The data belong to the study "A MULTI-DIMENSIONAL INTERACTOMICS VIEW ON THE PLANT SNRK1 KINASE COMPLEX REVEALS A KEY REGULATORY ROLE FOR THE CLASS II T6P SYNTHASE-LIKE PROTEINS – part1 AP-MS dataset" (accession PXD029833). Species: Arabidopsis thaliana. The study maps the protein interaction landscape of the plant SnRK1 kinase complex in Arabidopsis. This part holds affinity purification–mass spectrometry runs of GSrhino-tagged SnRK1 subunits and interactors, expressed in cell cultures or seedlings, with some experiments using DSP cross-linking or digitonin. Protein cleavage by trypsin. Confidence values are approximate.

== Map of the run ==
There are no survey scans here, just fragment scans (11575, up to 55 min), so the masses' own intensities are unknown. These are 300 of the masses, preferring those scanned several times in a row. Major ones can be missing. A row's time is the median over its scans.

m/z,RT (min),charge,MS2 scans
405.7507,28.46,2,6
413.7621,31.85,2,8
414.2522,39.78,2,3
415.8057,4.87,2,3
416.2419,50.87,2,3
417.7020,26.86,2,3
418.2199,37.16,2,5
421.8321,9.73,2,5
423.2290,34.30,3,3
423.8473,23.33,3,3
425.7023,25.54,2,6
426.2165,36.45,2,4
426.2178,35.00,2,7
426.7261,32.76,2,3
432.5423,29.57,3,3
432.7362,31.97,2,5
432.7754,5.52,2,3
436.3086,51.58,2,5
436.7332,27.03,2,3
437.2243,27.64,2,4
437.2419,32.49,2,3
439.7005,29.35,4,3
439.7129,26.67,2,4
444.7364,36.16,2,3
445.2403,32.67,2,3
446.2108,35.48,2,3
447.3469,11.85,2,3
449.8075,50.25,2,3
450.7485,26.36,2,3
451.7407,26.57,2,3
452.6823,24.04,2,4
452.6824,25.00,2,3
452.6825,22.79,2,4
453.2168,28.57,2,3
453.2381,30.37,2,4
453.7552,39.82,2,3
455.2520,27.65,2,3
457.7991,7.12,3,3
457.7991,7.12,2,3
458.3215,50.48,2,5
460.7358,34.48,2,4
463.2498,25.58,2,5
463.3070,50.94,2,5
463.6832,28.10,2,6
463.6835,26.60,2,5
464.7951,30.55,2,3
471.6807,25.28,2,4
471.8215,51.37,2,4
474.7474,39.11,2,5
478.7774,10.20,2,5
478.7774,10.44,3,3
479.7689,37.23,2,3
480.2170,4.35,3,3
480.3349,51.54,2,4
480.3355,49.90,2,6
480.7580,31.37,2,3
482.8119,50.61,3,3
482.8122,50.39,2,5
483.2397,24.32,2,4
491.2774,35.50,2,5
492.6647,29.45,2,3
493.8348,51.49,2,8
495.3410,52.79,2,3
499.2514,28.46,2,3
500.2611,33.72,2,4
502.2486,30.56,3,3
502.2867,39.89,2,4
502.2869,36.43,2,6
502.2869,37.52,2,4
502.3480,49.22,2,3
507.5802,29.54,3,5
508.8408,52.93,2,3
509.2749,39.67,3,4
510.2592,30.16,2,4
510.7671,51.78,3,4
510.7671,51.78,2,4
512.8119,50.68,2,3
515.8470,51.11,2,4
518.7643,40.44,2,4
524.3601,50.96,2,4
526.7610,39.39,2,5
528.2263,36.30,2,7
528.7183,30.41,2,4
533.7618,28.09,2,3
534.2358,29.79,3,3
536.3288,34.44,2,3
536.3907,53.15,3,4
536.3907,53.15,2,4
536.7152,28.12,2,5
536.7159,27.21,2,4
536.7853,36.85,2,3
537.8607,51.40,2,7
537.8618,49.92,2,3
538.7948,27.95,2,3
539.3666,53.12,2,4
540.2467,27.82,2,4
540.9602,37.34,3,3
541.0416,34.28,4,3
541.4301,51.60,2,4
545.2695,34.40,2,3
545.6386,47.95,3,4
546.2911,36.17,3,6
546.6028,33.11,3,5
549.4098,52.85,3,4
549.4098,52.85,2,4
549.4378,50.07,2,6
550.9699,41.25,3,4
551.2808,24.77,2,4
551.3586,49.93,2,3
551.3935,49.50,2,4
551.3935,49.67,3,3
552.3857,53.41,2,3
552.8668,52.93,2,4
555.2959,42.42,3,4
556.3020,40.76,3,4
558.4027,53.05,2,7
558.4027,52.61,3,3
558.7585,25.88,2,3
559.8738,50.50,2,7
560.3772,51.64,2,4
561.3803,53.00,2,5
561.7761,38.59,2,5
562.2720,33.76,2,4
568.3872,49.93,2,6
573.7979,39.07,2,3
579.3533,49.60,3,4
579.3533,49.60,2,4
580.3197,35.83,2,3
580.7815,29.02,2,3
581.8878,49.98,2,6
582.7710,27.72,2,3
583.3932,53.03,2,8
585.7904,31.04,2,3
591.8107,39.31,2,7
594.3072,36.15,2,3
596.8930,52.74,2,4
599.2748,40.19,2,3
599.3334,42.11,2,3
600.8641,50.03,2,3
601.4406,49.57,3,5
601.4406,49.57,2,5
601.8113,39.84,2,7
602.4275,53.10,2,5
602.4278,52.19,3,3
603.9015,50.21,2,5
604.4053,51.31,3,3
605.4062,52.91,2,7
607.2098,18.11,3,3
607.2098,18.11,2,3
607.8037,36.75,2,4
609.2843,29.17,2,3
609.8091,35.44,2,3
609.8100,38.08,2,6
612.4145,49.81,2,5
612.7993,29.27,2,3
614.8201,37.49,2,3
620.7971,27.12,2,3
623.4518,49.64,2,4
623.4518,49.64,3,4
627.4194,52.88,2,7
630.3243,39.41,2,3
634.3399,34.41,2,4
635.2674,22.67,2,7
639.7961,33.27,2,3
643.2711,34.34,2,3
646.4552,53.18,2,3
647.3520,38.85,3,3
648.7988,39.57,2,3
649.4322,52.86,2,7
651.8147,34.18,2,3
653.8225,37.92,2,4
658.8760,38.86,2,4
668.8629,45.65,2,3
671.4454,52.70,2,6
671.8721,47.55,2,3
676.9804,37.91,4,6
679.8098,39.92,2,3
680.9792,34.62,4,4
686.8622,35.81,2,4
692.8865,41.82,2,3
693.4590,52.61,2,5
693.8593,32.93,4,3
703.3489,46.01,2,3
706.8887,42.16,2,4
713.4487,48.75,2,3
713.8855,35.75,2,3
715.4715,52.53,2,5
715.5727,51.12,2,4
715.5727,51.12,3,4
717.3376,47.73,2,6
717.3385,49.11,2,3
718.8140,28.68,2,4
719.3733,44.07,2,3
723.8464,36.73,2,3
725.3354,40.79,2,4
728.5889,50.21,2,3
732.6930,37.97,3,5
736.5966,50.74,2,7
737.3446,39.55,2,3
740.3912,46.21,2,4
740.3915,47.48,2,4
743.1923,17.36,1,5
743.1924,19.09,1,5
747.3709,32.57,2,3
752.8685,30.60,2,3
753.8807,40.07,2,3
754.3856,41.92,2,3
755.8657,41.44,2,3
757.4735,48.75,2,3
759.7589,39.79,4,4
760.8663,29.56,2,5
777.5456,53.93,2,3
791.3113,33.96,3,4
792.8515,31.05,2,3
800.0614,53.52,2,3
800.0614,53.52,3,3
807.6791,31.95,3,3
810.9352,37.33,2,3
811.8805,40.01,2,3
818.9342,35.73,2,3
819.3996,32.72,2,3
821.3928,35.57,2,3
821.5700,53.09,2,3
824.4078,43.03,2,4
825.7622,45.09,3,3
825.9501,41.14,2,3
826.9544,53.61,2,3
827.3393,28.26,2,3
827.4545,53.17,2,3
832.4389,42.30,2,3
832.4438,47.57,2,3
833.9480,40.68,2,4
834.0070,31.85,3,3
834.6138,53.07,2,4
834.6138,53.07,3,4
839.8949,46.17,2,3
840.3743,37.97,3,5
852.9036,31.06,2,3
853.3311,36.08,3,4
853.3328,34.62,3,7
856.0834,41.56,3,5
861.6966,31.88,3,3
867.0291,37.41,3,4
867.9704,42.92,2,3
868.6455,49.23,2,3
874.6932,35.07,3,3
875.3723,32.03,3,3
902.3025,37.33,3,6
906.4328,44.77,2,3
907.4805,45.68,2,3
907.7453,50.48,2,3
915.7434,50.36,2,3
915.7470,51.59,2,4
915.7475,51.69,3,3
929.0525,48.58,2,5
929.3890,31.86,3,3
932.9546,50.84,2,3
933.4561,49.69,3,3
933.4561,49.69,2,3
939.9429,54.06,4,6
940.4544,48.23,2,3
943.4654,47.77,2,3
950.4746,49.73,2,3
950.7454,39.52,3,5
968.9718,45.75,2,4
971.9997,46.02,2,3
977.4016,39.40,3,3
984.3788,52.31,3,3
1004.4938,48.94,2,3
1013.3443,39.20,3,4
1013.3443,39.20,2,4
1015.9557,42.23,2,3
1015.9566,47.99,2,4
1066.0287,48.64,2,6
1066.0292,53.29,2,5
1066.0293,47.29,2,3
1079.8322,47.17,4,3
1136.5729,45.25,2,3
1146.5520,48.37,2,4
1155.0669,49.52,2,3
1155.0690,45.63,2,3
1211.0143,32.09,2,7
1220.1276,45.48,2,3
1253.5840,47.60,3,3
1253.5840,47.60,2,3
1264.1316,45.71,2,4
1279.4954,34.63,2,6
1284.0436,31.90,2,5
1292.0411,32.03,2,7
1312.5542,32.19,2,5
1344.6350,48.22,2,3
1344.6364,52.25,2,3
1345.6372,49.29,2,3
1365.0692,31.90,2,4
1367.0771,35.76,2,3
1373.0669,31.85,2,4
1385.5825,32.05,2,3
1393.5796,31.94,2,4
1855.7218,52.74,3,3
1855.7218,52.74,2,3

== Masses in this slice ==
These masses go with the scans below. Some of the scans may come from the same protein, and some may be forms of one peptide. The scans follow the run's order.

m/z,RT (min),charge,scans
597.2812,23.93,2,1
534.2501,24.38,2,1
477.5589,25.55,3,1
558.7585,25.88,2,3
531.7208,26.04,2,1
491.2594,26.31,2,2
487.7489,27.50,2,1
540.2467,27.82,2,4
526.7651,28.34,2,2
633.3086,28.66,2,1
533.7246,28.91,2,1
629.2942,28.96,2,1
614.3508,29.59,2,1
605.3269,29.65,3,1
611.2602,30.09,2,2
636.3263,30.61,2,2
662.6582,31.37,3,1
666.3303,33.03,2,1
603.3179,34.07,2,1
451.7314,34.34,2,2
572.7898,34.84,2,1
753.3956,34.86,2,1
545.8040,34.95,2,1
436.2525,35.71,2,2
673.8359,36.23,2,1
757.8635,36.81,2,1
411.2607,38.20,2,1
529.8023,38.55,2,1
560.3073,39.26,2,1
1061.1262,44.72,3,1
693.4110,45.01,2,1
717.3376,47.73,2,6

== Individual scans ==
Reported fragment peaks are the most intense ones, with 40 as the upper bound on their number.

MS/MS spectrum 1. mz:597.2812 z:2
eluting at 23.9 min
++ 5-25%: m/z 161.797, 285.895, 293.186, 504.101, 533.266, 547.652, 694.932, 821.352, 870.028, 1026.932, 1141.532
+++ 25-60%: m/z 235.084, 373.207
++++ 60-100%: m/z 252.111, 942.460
Peaks accounted for: 373.21: y3 +PEK, 942.46: y9, 252.11: b2 +NH, 821.35: b8, 235.08: b2-NH3
First choice: NHPDKGGDPEK (0.60)
Protein: Chaperone protein dnaJ 2 (ATJ2, P42825) (or a close relative), if the peptide is right

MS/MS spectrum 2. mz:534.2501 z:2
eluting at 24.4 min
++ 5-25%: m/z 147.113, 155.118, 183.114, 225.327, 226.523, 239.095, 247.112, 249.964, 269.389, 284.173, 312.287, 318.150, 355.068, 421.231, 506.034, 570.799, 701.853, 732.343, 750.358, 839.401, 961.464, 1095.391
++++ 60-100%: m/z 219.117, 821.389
Peaks accounted for: 147.11: y1 +K, 284.17: y2 +H, 421.23: y3 +H, 750.36: y6 +EAE, 821.39: y7 +A, 247.11: b2 +M[Oxidation]V, 318.15: b3 +A, 732.34: y6-H2O, 183.11: b2-CH4SO, 219.12: a2
First choice: M[Oxidation]VAEAEHHK (0.90)
Protein: Protein TIME FOR COFFEE (TIC, Q94KE2)

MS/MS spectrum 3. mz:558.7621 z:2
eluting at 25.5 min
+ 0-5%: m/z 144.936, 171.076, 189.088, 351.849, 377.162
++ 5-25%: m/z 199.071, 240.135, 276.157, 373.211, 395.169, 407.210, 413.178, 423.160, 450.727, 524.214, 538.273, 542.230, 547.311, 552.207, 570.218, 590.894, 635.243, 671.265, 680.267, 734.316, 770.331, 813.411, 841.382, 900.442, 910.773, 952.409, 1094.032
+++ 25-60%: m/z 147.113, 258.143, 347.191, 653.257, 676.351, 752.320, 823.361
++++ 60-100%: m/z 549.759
Peaks accounted for: 147.11: y1 +K, 276.16: y2 +E, 347.19: y3 +A, 547.31: y5 +TV, 676.35: y6 +E, 813.41: y7 +H, 407.21: y7 2+, 900.44: y8 +S, 450.73: y8 2+, 570.22: b5, 671.27: b6 +T, 770.33: b7 +V, 841.38: b8 +A, 258.14: y2-H2O, 199.07: b2-H2O, 423.16: b4-H2O, 552.21: b5-H2O, 653.26: b6-H2O, 752.32: b7-H2O, 823.36: b8-H2O, 952.41: b9-H2O, 189.09: a2, 549.76: parent-H2O 2+
First choice: ESSHETVAEK (0.99)
Protein: Acetolactate synthase small subunit 2, chloroplastic (AHASS2, Q9FFF4)

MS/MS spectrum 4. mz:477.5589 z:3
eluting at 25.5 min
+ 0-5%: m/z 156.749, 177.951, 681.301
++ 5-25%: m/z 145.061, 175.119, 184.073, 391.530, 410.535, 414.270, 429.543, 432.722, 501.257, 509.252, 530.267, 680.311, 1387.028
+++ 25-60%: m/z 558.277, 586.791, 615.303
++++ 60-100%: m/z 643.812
Peaks accounted for: no ion series assigned
First choice: unknown

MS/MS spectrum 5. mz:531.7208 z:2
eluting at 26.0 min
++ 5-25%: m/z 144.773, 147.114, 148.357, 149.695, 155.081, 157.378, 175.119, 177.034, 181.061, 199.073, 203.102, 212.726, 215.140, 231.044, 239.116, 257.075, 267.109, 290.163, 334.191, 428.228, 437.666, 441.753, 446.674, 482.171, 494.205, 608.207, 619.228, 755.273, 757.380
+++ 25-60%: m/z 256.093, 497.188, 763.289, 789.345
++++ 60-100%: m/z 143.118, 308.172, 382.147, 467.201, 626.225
Peaks accounted for: no ion series assigned
First choice: none found

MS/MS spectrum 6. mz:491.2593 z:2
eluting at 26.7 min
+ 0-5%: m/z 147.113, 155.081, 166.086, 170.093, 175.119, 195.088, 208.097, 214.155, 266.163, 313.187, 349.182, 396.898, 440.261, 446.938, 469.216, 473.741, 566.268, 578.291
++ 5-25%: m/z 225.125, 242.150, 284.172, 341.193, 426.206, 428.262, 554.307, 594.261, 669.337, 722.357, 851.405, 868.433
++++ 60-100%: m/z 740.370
Peaks accounted for: 147.11: y1 +K, 284.17: y2 +H, 341.19: y3 +G, 440.26: y4 +V, 554.31: y5 +N, 669.34: y6 +D, 740.37: y7 +A, 868.43: y8 +Q, 242.15: b2 +IQ, 313.19: b3 +A, 266.16: y2-H2O, 722.36: y7-H2O, 851.41: y8-NH3, 426.21: y8-NH3 2+, 225.13: b2-NH3, 214.16: a2, 195.09: int. GH
First choice: IQADNVGHK (0.99)
Protein: SURP and G-patch domain-containing protein 1-like protein (At3g52120, Q94C11)

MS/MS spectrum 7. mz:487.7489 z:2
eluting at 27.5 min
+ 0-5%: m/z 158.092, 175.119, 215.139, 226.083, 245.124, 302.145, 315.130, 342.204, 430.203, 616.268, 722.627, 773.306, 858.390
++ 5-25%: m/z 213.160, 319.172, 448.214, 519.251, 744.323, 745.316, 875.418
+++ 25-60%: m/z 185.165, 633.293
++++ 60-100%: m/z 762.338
Peaks accounted for: 175.12: y1 +R, 319.17: y3 +GS, 448.21: y4 +E, 519.25: y5 +A, 633.29: y6 +N, 762.34: y7 +E, 875.42: y8 +I, 213.16: b2 +VI, 342.20: b3 +E, 158.09: y1-NH3, 245.12: y2-NH3, 302.15: y3-NH3, 430.20: y4-H2O, 616.27: y6-NH3, 744.32: y7-H2O, 745.32: y7-NH3, 858.39: y8-NH3, 185.17: a2, 315.13: int. ENA
First choice: VIENAEGSR (0.99)
Protein: Heat shock 70 kDa protein 9, mitochondrial (HSP70-9, Q8GUM2)

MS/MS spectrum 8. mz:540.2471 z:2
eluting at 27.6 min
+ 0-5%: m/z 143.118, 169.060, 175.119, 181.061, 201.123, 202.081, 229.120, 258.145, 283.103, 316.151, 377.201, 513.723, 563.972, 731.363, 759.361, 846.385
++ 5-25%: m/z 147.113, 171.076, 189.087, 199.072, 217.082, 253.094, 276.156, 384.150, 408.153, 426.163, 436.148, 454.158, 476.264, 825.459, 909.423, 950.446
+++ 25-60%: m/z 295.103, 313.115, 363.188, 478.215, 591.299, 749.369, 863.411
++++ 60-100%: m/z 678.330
Peaks accounted for: 147.11: y1 +K, 276.16: y2 +E, 363.19: y3 +S, 478.22: y4 +D, 591.30: y5 +L, 678.33: y6 +S, 749.37: y7 +A, 863.41: y8 +N, 950.45: y9 +S, 217.08: b2 +ES, 258.15: y2-H2O, 731.36: y7-H2O, 846.39: y8-NH3, 199.07: b2-H2O, 313.12: b3-H2O, 384.15: b4-H2O, 189.09: a2, 201.12: int. SL, 202.08: int. SN, 229.12: int. LD, 316.15: int. SLD
First choice: ESNASLDSEK (0.99)
Protein: Protein TIME FOR COFFEE (TIC, Q94KE2)

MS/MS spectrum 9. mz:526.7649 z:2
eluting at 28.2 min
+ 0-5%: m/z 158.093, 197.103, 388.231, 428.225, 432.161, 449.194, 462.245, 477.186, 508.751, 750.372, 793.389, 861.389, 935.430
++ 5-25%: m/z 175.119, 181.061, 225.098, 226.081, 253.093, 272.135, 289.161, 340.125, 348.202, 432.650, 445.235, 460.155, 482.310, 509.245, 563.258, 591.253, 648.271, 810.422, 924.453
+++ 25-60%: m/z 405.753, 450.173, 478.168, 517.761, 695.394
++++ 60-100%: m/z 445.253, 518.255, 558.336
Peaks accounted for: 175.12: y1 +R, 289.16: y2 +N, 388.23: y3 +V, 445.25: y4 +G, 558.34: y5 +L, 695.39: y6 +H, 348.20: y6 2+, 810.42: y7 +D, 158.09: y1-NH3, 272.14: y2-NH3, 428.23: y4-NH3, 793.39: y7-NH3, 225.10: b2-H2O, 226.08: b2-NH3, 340.13: b3-H2O, 477.19: b4-H2O, 478.17: b4-NH3, 591.25: b5-NH3, 648.27: b6-NH3, 861.39: b8-NH3, 517.76: parent-H2O 2+, 518.26: parent-NH3 2+, 253.09: int. DH
First choice: QNDHLGVNR (0.99)
Protein: Protein HAIKU1 (IKU1, O82170)

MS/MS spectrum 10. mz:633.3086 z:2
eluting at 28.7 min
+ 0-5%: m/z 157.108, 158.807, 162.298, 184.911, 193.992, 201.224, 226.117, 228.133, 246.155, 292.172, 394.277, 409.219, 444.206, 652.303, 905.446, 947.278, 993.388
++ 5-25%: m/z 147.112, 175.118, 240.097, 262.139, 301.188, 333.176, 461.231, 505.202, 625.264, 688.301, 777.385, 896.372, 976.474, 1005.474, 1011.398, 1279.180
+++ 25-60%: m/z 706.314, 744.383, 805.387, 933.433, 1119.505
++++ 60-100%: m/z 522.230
Peaks accounted for: 147.11: y1 +K, 262.14: y2 +D, 333.18: y3 +A, 461.23: y4 +Q, 744.38: y7 +PSV, 522.23: b4, 706.31: b6 +PS, 805.39: b7 +V, 933.43: b8 +Q, 1119.51: b10 +AD, 444.21: y4-NH3, 505.20: b4-NH3, 688.30: b6-H2O, 777.39: a7, 905.45: a8, 228.13: int. VQ
First choice: RYSDPSVQADK (0.99)
Protein: Heat shock 70 kDa protein 4 (HSP70-4, Q9LHA8)
Likely interfering peptide: QQDDEQDYAR (2+), giving 175.12: y1, 246.16: y2, 409.22: y3, 652.30: y5, 896.37: y7, 1011.40: y8

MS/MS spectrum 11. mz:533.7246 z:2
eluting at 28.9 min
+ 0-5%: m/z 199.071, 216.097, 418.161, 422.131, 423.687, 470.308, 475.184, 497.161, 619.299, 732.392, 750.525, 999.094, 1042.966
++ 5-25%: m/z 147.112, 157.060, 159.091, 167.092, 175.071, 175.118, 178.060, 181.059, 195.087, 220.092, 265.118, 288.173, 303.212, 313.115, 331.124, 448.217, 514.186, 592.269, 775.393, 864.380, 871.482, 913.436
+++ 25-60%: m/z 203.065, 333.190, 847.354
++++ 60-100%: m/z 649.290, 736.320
Peaks accounted for: 147.11: y1 +K, 333.19: y2 +W, 448.22: y3 +D, 592.27: y5 +GS, 649.29: y6 +G, 736.32: y7 +S, 864.38: y8 +Q, 203.07: b2 +SD, 331.12: b3 +Q, 847.35: y8-NH3, 423.69: y8-H2O 2+, 313.12: b3-H2O, 514.19: b6-H2O, 175.07: a2, 216.10: int. QS, 159.09: W immonium
First choice: SDQSGGSDWK (0.99)
Protein: Protein RNA-directed DNA methylation 3 (RDM3, F4JW79)

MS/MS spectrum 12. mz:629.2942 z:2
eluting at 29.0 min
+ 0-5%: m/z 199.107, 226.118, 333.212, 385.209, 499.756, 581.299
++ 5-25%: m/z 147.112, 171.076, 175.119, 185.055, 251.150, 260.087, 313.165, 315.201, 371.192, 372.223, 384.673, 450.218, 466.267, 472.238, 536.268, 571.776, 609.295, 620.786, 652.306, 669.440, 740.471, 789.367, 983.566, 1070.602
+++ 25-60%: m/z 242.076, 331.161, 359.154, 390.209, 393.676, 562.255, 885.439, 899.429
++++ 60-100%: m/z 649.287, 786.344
Peaks accounted for: 175.12: y1 +R, 390.21: y4 +AGS, 562.26: y6 +GD, 649.29: y7 +S, 786.34: y8 +H, 393.68: y8 2+, 899.43: y9 +L, 450.22: y9 2+, 499.76: y10 2+ +V, 571.78: y12 2+ +SG, 260.09: b3 +DSG, 359.15: b4 +V, 472.24: b5 +L, 609.30: b6 +H, 384.67: y8-H2O 2+, 185.06: b2-H2O, 242.08: b3-H2O, 331.16: a4, 581.30: a6, 251.15: int. LH
First choice: DSGVLHSGDAGSR (0.99)
Protein: SURP and G-patch domain-containing protein 1-like protein (At3g52120, Q94C11)

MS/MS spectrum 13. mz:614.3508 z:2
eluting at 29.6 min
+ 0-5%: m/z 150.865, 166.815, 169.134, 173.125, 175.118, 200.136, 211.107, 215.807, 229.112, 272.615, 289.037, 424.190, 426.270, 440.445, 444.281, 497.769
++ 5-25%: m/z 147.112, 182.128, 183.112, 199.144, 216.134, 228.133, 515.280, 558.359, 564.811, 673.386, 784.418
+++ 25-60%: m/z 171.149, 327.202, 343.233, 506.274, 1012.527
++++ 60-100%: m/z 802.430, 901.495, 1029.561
Peaks accounted for: 147.11: y1 +K, 343.23: y3 +PV, 558.36: y5 +SK, 673.39: y6 +D, 802.43: y7 +E, 901.50: y8 +V, 1029.56: y9 +Q, 515.28: y9 2+, 564.81: y10 2+ +V, 199.14: b2 +VV, 327.20: b3 +Q, 426.27: b4 +V, 784.42: y7-H2O, 1012.53: y9-NH3, 506.27: y9-H2O 2+, 171.15: a2, 216.13: int. SK, 228.13: int. VQ
First choice: VVQVEDSKPVK (0.99)
Protein: SURP and G-patch domain-containing protein 1-like protein (At3g52120, Q94C11)

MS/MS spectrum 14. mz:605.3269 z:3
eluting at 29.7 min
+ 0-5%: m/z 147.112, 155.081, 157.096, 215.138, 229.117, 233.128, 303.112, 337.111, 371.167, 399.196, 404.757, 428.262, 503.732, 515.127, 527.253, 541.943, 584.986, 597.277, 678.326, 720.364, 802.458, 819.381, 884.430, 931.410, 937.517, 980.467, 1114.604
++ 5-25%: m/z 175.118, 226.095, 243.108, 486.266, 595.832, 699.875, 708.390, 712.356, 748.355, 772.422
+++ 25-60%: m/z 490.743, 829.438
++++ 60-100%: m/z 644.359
Peaks accounted for: 175.12: y1 +R, 486.27: y4 +PVD, 712.36: y6 +PE, 595.83: y10 2+, 644.36: y11 2+ +P, 708.39: y12 2+ +Q, 772.42: y13 2+ +Q, 829.44: y14 2+ +N, 157.10: b2 +GV, 399.20: b4 +NQ, 527.25: b5 +Q, 699.88: y12-NH3 2+, 243.11: int. NQ, 371.17: int. NQQ
First choice: GVNQQPPRPKPEPVDR (0.99)
Protein: Histone deacetylase complex subunit SAP18 (At2g45640, O64644)

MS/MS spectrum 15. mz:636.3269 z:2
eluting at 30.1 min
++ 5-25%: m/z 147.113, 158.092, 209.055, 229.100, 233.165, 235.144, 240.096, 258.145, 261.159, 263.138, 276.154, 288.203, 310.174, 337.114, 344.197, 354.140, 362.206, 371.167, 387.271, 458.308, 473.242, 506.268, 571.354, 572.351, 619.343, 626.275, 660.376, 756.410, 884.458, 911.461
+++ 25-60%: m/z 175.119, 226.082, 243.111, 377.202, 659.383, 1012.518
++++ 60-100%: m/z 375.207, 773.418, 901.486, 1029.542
Peaks accounted for: 175.12: y1 +R, 288.20: y2 +L, 387.27: y3 +V, 458.31: y4 +A, 572.35: y5 +N, 659.38: y6 +S, 773.42: y7 +N, 901.49: y8 +Q, 1029.54: y9 +Q, 243.11: b2 +NQ, 371.17: b3 +Q, 158.09: y1-NH3, 884.46: y8-NH3, 1012.52: y9-NH3, 506.27: y9-H2O 2+, 226.08: b2-NH3, 354.14: b3-NH3
First choice: NQQQNSNAVLR (0.99)
Protein: W2 domain-containing protein (C24_LOCUS5413, A0A5S9WSD8)

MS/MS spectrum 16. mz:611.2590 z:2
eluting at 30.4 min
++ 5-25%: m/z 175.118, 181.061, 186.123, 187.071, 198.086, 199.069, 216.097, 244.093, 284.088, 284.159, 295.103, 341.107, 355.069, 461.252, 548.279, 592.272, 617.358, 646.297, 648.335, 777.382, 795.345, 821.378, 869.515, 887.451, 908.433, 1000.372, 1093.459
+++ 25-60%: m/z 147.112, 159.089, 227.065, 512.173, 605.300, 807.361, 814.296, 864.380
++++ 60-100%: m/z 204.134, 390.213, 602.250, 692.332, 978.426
Peaks accounted for: 147.11: y1 +K, 204.13: y2 +G, 390.21: y3 +W, 461.25: y4 +A, 548.28: y5 +S, 605.30: y6 +G, 692.33: y7 +S, 807.36: y8 +D, 864.38: y9 +G, 978.43: y11 +GG, 1093.46: y12 +D, 244.09: b2 +QD, 186.12: y2-H2O, 227.07: b2-NH3, 284.09: b3-NH3, 341.11: b4-NH3, 512.17: b6-H2O, 814.30: b10-H2O, 1000.37: b11-H2O, 216.10: a2, 602.25: parent-H2O 2+, 159.09: W immonium
First choice: QDGGGDSGSAWGK (0.99)
Protein: Protein RNA-directed DNA methylation 3 (RDM3, F4JW79)

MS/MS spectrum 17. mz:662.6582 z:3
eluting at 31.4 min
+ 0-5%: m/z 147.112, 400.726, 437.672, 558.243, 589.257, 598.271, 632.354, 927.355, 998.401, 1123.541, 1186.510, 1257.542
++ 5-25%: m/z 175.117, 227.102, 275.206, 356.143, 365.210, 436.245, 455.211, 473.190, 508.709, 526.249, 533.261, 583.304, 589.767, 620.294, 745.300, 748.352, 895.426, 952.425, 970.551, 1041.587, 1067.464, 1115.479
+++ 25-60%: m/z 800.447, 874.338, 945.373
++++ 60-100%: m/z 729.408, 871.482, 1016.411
Peaks accounted for: 147.11: y1 +K, 275.21: y2 +K, 632.35: y5 +EEV, 729.41: y6 +P, 365.21: y6 2+, 800.45: y7 +A, 400.73: y7 2+, 871.48: y8 +A, 436.25: y8 2+, 970.55: y9 +V, 1041.59: y10 +A, 745.30: b7, 874.34: b8 +E, 437.67: b8 2+, 945.37: b9 +A, 473.19: b9 2+, 1016.41: b10 +A, 508.71: b10 2+, 1115.48: b11 +V, 558.24: b11 2+, 1186.51: b12 +A, 1257.54: b13 +A, 227.10: b2-NH3, 927.36: b9-H2O, 998.40: b10-H2O, 356.14: int. PEE, 455.21: int. PEEV, 583.30: int. PEEVK
First choice: KDGEEGEEAAVAAPEEVKK (0.99)
Protein: Small ribosomal subunit protein eS8z (RPS8A, Q93VG5)

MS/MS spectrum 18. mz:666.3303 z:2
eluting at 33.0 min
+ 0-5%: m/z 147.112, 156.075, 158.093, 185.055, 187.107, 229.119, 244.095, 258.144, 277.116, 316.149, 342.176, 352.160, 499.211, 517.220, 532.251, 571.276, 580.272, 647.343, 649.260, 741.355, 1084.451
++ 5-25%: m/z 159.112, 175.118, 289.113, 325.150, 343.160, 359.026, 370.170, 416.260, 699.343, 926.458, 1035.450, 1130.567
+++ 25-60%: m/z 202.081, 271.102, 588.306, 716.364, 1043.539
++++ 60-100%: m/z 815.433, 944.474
Peaks accounted for: no ion series assigned
First choice: no confident match

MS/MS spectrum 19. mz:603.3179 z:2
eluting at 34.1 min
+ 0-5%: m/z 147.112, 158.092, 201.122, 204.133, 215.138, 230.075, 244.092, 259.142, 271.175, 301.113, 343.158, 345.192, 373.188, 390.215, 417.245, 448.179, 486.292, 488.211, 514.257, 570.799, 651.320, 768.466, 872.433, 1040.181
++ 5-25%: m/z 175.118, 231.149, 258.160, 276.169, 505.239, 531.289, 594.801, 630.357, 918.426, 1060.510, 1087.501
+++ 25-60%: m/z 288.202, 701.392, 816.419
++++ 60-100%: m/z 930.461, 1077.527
Peaks accounted for: 175.12: y1 +R, 288.20: y2 +I, 417.25: y3 +E, 531.29: y4 +N, 630.36: y5 +V, 701.39: y6 +A, 816.42: y7 +D, 930.46: y8 +N, 1077.53: y9 +F, 276.17: b2 +KF, 390.22: b3 +N, 505.24: b4 +D, 918.43: b8, 158.09: y1-NH3, 271.18: y2-NH3, 514.26: y4-NH3, 1060.51: y9-NH3, 258.16: b2-H2O, 259.14: b2-NH3, 373.19: b3-NH3, 488.21: b4-NH3, 594.80: parent-NH3 2+, 230.08: int. ND, 244.09: int. NE, 301.11: int. NDA, 343.16: int. VNE, 448.18: int. FNDA
First choice: KFNDAVNEIR (0.99)
Protein: Protein transport protein SEC24 C (SEC24C, Q9M081)

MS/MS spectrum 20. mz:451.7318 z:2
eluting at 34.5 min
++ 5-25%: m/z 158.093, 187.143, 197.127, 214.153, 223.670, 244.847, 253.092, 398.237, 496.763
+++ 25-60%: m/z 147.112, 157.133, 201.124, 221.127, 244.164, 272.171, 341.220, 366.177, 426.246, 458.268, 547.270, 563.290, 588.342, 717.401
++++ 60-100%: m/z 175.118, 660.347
Peaks accounted for: no ion series assigned
First choice: unassigned

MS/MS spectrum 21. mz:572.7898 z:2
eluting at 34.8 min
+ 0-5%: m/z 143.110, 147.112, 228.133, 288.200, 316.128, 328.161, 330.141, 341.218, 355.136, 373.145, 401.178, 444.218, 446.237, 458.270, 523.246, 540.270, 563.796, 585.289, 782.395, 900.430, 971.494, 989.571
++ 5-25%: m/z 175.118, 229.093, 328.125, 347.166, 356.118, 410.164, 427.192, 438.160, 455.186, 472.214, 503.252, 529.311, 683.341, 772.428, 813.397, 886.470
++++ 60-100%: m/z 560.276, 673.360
Peaks accounted for: 175.12: y1 +R, 347.17: y3 +GD, 446.24: y4 +V, 503.25: y5 +G, 560.28: y6 +G, 673.36: y7 +L, 772.43: y8 +V, 886.47: y9 +N, 373.15: b4, 472.21: b5 +V, 330.14: y3-NH3, 355.14: b4-H2O, 356.12: b4-NH3, 455.19: b5-NH3, 444.22: a5, 228.13: int. LGG, 229.09: int. NN, 328.16: int. NNV
First choice: GSNNVLGGVGDR (0.99)
Protein: Pumilio homolog 1 (APUM1, Q9ZW07) (or a close relative)

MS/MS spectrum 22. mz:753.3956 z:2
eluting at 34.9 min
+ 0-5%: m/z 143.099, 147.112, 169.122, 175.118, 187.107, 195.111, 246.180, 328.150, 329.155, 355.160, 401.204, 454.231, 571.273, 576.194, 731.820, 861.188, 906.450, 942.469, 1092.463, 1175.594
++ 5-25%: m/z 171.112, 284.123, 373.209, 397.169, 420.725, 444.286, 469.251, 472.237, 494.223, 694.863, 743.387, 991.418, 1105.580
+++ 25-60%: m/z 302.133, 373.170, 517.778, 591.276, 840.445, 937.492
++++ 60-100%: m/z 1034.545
Peaks accounted for: 147.11: y1 +K, 246.18: y2 +V, 444.29: y4 +PT, 743.39: y7 +PSD, 840.45: y8 +P, 420.73: y8 2+, 937.49: y9 +P, 469.25: y9 2+, 1034.55: y10 +P, 517.78: y10 2+, 1105.58: y11 +A, 187.11: b2 +VS, 302.13: b3 +D, 401.20: b4 +V, 472.24: b5 +A, 284.12: b3-H2O, 454.23: b5-H2O, 373.21: a4, 171.11: int. VA, 195.11: int. PP, 373.17: int. SDVA, 397.17: int. PPSD, 494.22: int. PPPSD, 591.28: int. PPPPSD
First choice: VSDVAPPPPSDPTVK (0.99)
Protein: SURP and G-patch domain-containing protein 1-like protein (At3g52120, Q94C11)

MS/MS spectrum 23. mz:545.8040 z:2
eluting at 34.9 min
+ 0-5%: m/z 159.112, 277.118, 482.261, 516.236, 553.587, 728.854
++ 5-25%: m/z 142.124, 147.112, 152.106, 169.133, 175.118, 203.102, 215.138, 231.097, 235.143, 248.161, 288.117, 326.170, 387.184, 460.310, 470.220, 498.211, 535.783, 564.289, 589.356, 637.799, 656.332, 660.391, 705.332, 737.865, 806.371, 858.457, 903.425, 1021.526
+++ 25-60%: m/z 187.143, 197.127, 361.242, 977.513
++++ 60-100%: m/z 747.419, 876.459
Peaks accounted for: 147.11: y1 +K, 248.16: y2 +T, 361.24: y3 +L, 460.31: y4 +V, 589.36: y5 +E, 660.39: y6 +A, 747.42: y7 +S, 876.46: y8 +E, 977.51: y9 +T, 215.14: b2 +LT, 858.46: y8-H2O, 197.13: b2-H2O, 326.17: b3-H2O, 187.14: a2, 203.10: int. TE-CO, 231.10: int. TE, 288.12: int. ESA, 387.18: int. SAEV
First choice: LTESAEVLTK (0.99)
Protein: Pentatricopeptide repeat-containing protein At1g10270 (GRP23, Q9SY69)

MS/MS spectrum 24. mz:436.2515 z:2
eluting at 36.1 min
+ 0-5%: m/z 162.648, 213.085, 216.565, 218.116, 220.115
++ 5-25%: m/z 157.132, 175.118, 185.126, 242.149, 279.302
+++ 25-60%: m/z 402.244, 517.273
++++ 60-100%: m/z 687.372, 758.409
Peaks accounted for: 175.12: y1 +R, 402.24: y3 +VQ, 517.27: y4 +D, 687.37: y6 +GL, 758.41: y7 +A, 185.13: b2 +IA, 242.15: b3 +G, 157.13: a2
First choice: IAGLDVQR (0.99)
Protein: Heat shock 70 kDa protein 9, mitochondrial (HSP70-9, Q8GUM2)

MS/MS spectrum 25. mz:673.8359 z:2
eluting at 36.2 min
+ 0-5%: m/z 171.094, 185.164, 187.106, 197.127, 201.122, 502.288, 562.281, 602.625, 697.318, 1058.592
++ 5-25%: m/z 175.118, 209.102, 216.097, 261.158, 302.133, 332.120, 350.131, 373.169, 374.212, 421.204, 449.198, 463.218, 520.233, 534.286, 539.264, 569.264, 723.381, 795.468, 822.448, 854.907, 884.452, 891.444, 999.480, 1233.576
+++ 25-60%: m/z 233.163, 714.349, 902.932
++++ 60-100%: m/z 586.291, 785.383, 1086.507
Peaks accounted for: 175.12: y1 +R, 374.21: y3 +QA, 586.29: y5 +PD, 714.35: y6 +Q, 785.38: y7 +A, 884.45: y8 +V, 999.48: y9 +D, 1086.51: y10 +S, 1233.58: y11 +F, 261.16: b2 +IF, 463.22: b4 +SD, 562.28: b5 +V, 569.26: y5-NH3, 697.32: y6-NH3, 233.16: a2, 534.29: a5, 302.13: int. SDV, 332.12: int. FSD-H2O, 350.13: int. FSD, 373.17: int. SDVA, 449.20: int. FSDV
First choice: IFSDVAQPDQAR (0.99)
Protein: rRNA 2'-O-methyltransferase fibrillarin 1 (FIB1, Q9FEF8) (or a close relative)

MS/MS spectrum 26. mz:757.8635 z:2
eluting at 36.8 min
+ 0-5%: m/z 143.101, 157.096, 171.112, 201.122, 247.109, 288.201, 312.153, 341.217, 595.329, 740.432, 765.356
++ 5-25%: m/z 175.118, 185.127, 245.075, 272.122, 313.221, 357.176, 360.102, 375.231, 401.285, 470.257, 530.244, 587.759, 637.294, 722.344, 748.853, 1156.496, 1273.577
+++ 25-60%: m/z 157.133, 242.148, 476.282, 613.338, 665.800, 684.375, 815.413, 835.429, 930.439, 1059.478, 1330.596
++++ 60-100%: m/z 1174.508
Peaks accounted for: 175.12: y1 +R, 288.20: y2 +I, 375.23: y3 +S, 476.28: y4 +T, 613.34: y5 +H, 684.38: y6 +A, 815.41: y7 +M, 930.44: y8 +D, 1059.48: y9 +E, 530.24: y9 2+, 1174.51: y10 +D, 587.76: y10 2+, 1273.58: y11 +V, 637.29: y11 2+, 1330.60: y12 +G, 665.80: y12 2+, 722.34: y13 2+ +L, 185.13: b2 +AL, 242.15: b3 +G, 341.22: b4 +V, 595.33: y5-H2O, 1156.50: y10-H2O, 157.13: a2, 313.22: a4, 748.85: parent-H2O 2+, 157.10: int. GV, 171.11: int. LG, 201.12: int. SI, 245.08: int. DE, 272.12: int. GVD, 360.10: int. DED
First choice: ALGVDEDMAHTSIR (0.99)
Protein: Cysteine desulfurase, mitochondrial (NIFS1, O49543)

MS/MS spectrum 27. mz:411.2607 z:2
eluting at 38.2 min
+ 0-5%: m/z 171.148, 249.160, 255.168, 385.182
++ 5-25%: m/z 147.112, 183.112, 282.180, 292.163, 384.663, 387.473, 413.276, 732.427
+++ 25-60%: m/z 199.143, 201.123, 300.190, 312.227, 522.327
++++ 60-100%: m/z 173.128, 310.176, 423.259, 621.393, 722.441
Peaks accounted for: 147.11: y1 +K, 310.18: y2 +Y, 522.33: y4 +LV, 722.44: y6 +SI, 300.19: b3 +VSI, 413.28: b4 +L, 292.16: y2-H2O, 282.18: b3-H2O, 173.13: int. SI-CO, 183.11: int. SI-H2O, 201.12: int. SI
First choice: VSILVYK (0.98)
Protein: hypothetical protein (AT9943_LOCUS17823, A0A7G2F440)

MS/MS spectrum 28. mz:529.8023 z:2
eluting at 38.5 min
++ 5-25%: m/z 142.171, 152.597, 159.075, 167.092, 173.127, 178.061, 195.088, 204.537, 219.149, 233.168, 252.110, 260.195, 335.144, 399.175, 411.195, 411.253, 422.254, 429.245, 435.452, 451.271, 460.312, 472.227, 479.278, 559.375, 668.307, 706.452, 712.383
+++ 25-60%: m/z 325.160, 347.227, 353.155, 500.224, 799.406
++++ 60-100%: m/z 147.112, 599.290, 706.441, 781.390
Peaks accounted for: 147.11: y1 +K, 260.20: y2 +I, 347.23: y3 +S, 460.31: y4 +I, 559.38: y5 +V, 706.45: y6 +F, 422.25: y7 2+ +H, 479.28: y9 2+ +GG, 159.08: b2 +TG, 353.16: b4 +GH, 500.22: b5 +F, 599.29: b6 +V, 712.38: b7 +I, 799.41: b8 +S, 335.14: b4-H2O, 781.39: b8-H2O, 325.16: a4, 472.23: a5, 167.09: int. GH-CO, 195.09: int. GH, 252.11: int. GGH, 399.18: int. GGHF
First choice: TGGHFVISIK (0.99)
Protein: rRNA 2'-O-methyltransferase fibrillarin 1 (FIB1, Q9FEF8)

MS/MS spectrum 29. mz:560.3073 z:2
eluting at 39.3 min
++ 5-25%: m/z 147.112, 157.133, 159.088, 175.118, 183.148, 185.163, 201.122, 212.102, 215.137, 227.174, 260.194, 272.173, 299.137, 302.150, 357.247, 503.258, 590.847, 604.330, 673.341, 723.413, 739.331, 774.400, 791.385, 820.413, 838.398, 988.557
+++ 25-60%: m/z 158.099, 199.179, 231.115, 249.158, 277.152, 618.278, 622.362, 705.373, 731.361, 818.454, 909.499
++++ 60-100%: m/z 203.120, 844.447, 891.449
Peaks accounted for: 147.11: y1 +K, 604.33: y5, 705.37: y6 +T, 818.45: y7 +L, 988.56: y9 +VA, 231.12: b2 +MV, 302.15: b3 +A, 731.36: b7, 844.45: b8 +L, 203.12: a2, 215.14: int. LT
First choice: MVALTTNLEK (0.99)
Protein: Acetolactate synthase small subunit 2, chloroplastic (AHASS2, Q9FFF4)

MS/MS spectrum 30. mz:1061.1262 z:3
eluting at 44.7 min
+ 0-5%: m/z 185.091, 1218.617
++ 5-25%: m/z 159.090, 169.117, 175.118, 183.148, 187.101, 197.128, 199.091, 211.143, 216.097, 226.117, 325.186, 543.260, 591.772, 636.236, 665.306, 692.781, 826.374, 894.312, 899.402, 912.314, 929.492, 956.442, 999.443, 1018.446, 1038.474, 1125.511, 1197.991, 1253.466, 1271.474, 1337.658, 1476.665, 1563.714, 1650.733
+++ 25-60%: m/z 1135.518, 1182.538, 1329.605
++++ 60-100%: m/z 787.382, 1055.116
Peaks accounted for: 175.12: y1 +R, 543.26: y5, 787.38: y7 +PF, 1038.47: y10 +GGH, 1125.51: y11 +S, 1182.54: y12 +G, 591.77: y12 2+, 1329.61: y13 +F, 665.31: y13 2+, 1476.67: y14 +F, 1563.71: y15 +S, 1650.73: y16 +S, 899.40: y17 2+ +F, 1135.52: y21 2+, 912.31: b11, 1271.47: b14 +PFD, 636.24: b14 2+, 692.78: b15 2+ +I, 1197.99: b25 2+, 894.31: b11-H2O, 1253.47: b14-H2O, 1055.12: parent-H2O 3+
First choice: EGMGGGGGGHDPFDIFSSFFGSGGHPFGSHSR (0.90)
Protein: Chaperone protein dnaJ 2 (ATJ2, P42825)

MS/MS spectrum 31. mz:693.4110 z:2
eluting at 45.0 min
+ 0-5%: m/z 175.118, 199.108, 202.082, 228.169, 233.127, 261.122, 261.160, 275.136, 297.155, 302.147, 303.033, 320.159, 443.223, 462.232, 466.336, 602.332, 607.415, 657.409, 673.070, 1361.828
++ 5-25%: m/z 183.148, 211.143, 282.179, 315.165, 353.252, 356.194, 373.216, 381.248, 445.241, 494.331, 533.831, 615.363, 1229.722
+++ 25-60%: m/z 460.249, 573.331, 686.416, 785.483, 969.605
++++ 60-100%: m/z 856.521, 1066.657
Peaks accounted for: 175.12: y1 +R, 373.22: y3 +PT, 460.25: y4 +S, 573.33: y5 +L, 686.42: y6 +I, 785.48: y7 +V, 856.52: y8 +A, 969.61: y9 +L, 1066.66: y10 +P, 533.83: y10 2+, 1229.72: y11 +Y, 615.36: y11 2+, 320.16: b3 +GVY, 356.19: y3-NH3, 443.22: y4-NH3, 302.15: b3-H2O, 183.15: int. PL-CO, 199.11: int. PT, 211.14: int. PL, 233.13: int. YP-CO, 261.12: int. YP, 282.18: int. PLA, 381.25: int. PLAV, 445.24: int. YPLA, 494.33: int. PLAVI, 607.42: int. PLAVIL
First choice: GVYPLAVILSPTR (0.99)
Protein: DEAD-box ATP-dependent RNA helicase 52 (RH52, Q9M2F9)

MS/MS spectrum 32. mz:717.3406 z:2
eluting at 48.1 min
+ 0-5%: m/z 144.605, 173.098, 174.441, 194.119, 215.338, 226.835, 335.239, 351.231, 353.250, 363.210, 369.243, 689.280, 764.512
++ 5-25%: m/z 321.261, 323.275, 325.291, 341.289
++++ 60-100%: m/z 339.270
Peaks accounted for: no ion series assigned
First choice: unidentified

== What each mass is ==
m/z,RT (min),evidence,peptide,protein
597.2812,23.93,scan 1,NHPDKGGDPEK (uncertain),"ATJ2 (or a close relative), if the peptide is right"
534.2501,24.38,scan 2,M[Oxidation]VAEAEHHK,TIC
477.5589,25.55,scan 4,unassigned,-
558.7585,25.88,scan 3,ESSHETVAEK,AHASS2
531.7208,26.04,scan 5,unassigned,-
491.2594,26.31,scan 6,IQADNVGHK,At3g52120
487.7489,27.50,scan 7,VIENAEGSR,HSP70-9
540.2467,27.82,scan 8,ESNASLDSEK,TIC
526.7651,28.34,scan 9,QNDHLGVNR,IKU1
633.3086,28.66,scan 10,RYSDPSVQADK,HSP70-4
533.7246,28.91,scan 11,SDQSGGSDWK,RDM3
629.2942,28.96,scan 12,DSGVLHSGDAGSR,At3g52120
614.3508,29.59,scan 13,VVQVEDSKPVK,At3g52120
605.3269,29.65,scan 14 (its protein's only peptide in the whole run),GVNQQPPRPKPEPVDR,At2g45640 (rests on one peptide)
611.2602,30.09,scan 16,QDGGGDSGSAWGK,RDM3
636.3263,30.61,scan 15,NQQQNSNAVLR,W2 domain-containing protein (A0A5S9WSD8)
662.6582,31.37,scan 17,KDGEEGEEAAVAAPEEVKK,RPS8A
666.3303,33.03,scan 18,unassigned,-
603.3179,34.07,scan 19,KFNDAVNEIR,SEC24C
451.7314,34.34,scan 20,unassigned,-
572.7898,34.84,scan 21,GSNNVLGGVGDR,APUM1 (or a close relative)
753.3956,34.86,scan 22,VSDVAPPPPSDPTVK,At3g52120
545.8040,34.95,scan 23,LTESAEVLTK,GRP23
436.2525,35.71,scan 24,IAGLDVQR,HSP70-9
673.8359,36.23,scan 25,IFSDVAQPDQAR,FIB1 (or a close relative)
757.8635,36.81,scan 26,ALGVDEDMAHTSIR,NIFS1
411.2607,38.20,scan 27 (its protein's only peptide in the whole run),VSILVYK,hypothetical protein (A0A7G2F440) (rests on one peptide)
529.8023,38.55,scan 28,TGGHFVISIK,FIB1
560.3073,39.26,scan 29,MVALTTNLEK,AHASS2
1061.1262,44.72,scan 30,EGMGGGGGGHDPFDIFSSFFGSGGHPFGSHSR,ATJ2
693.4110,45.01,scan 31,GVYPLAVILSPTR,RH52
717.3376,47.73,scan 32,unassigned,-

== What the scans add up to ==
- Scans 2 and 8: 2 peptides of Protein TIME FOR COFFEE (TIC, Q94KE2). These scans cover residues 441-450 and 551-559 of its 1550 residues.
- Scans 3 and 29: 2 peptides of Acetolactate synthase small subunit 2, chloroplastic (AHASS2, Q9FFF4). These scans cover residues 203-212 and 251-260 of its 477 residues.
- Scans 6, 12, 13 and 22: 4 peptides of SURP and G-patch domain-containing protein 1-like protein (At3g52120, Q94C11). These scans cover residues 34-44, 126-140, 201-213 and 358-366 of its 443 residues.
- Scans 7 and 24: 2 peptides of Heat shock 70 kDa protein 9, mitochondrial (HSP70-9, Q8GUM2). These scans cover residues 76-84 and 210-217 of its 682 residues.
- Scans 11 and 16: 2 peptides of Protein RNA-directed DNA methylation 3 (RDM3, F4JW79). These scans cover residues 1207-1219 and 1377-1386 of its 1493 residues.
- Scans 25 and 28: 2 peptides of rRNA 2'-O-methyltransferase fibrillarin 1 (FIB1, Q9FEF8). These scans cover residues 217-228 and 240-249 of its 308 residues. 1 of the peptides could also come from a close relative.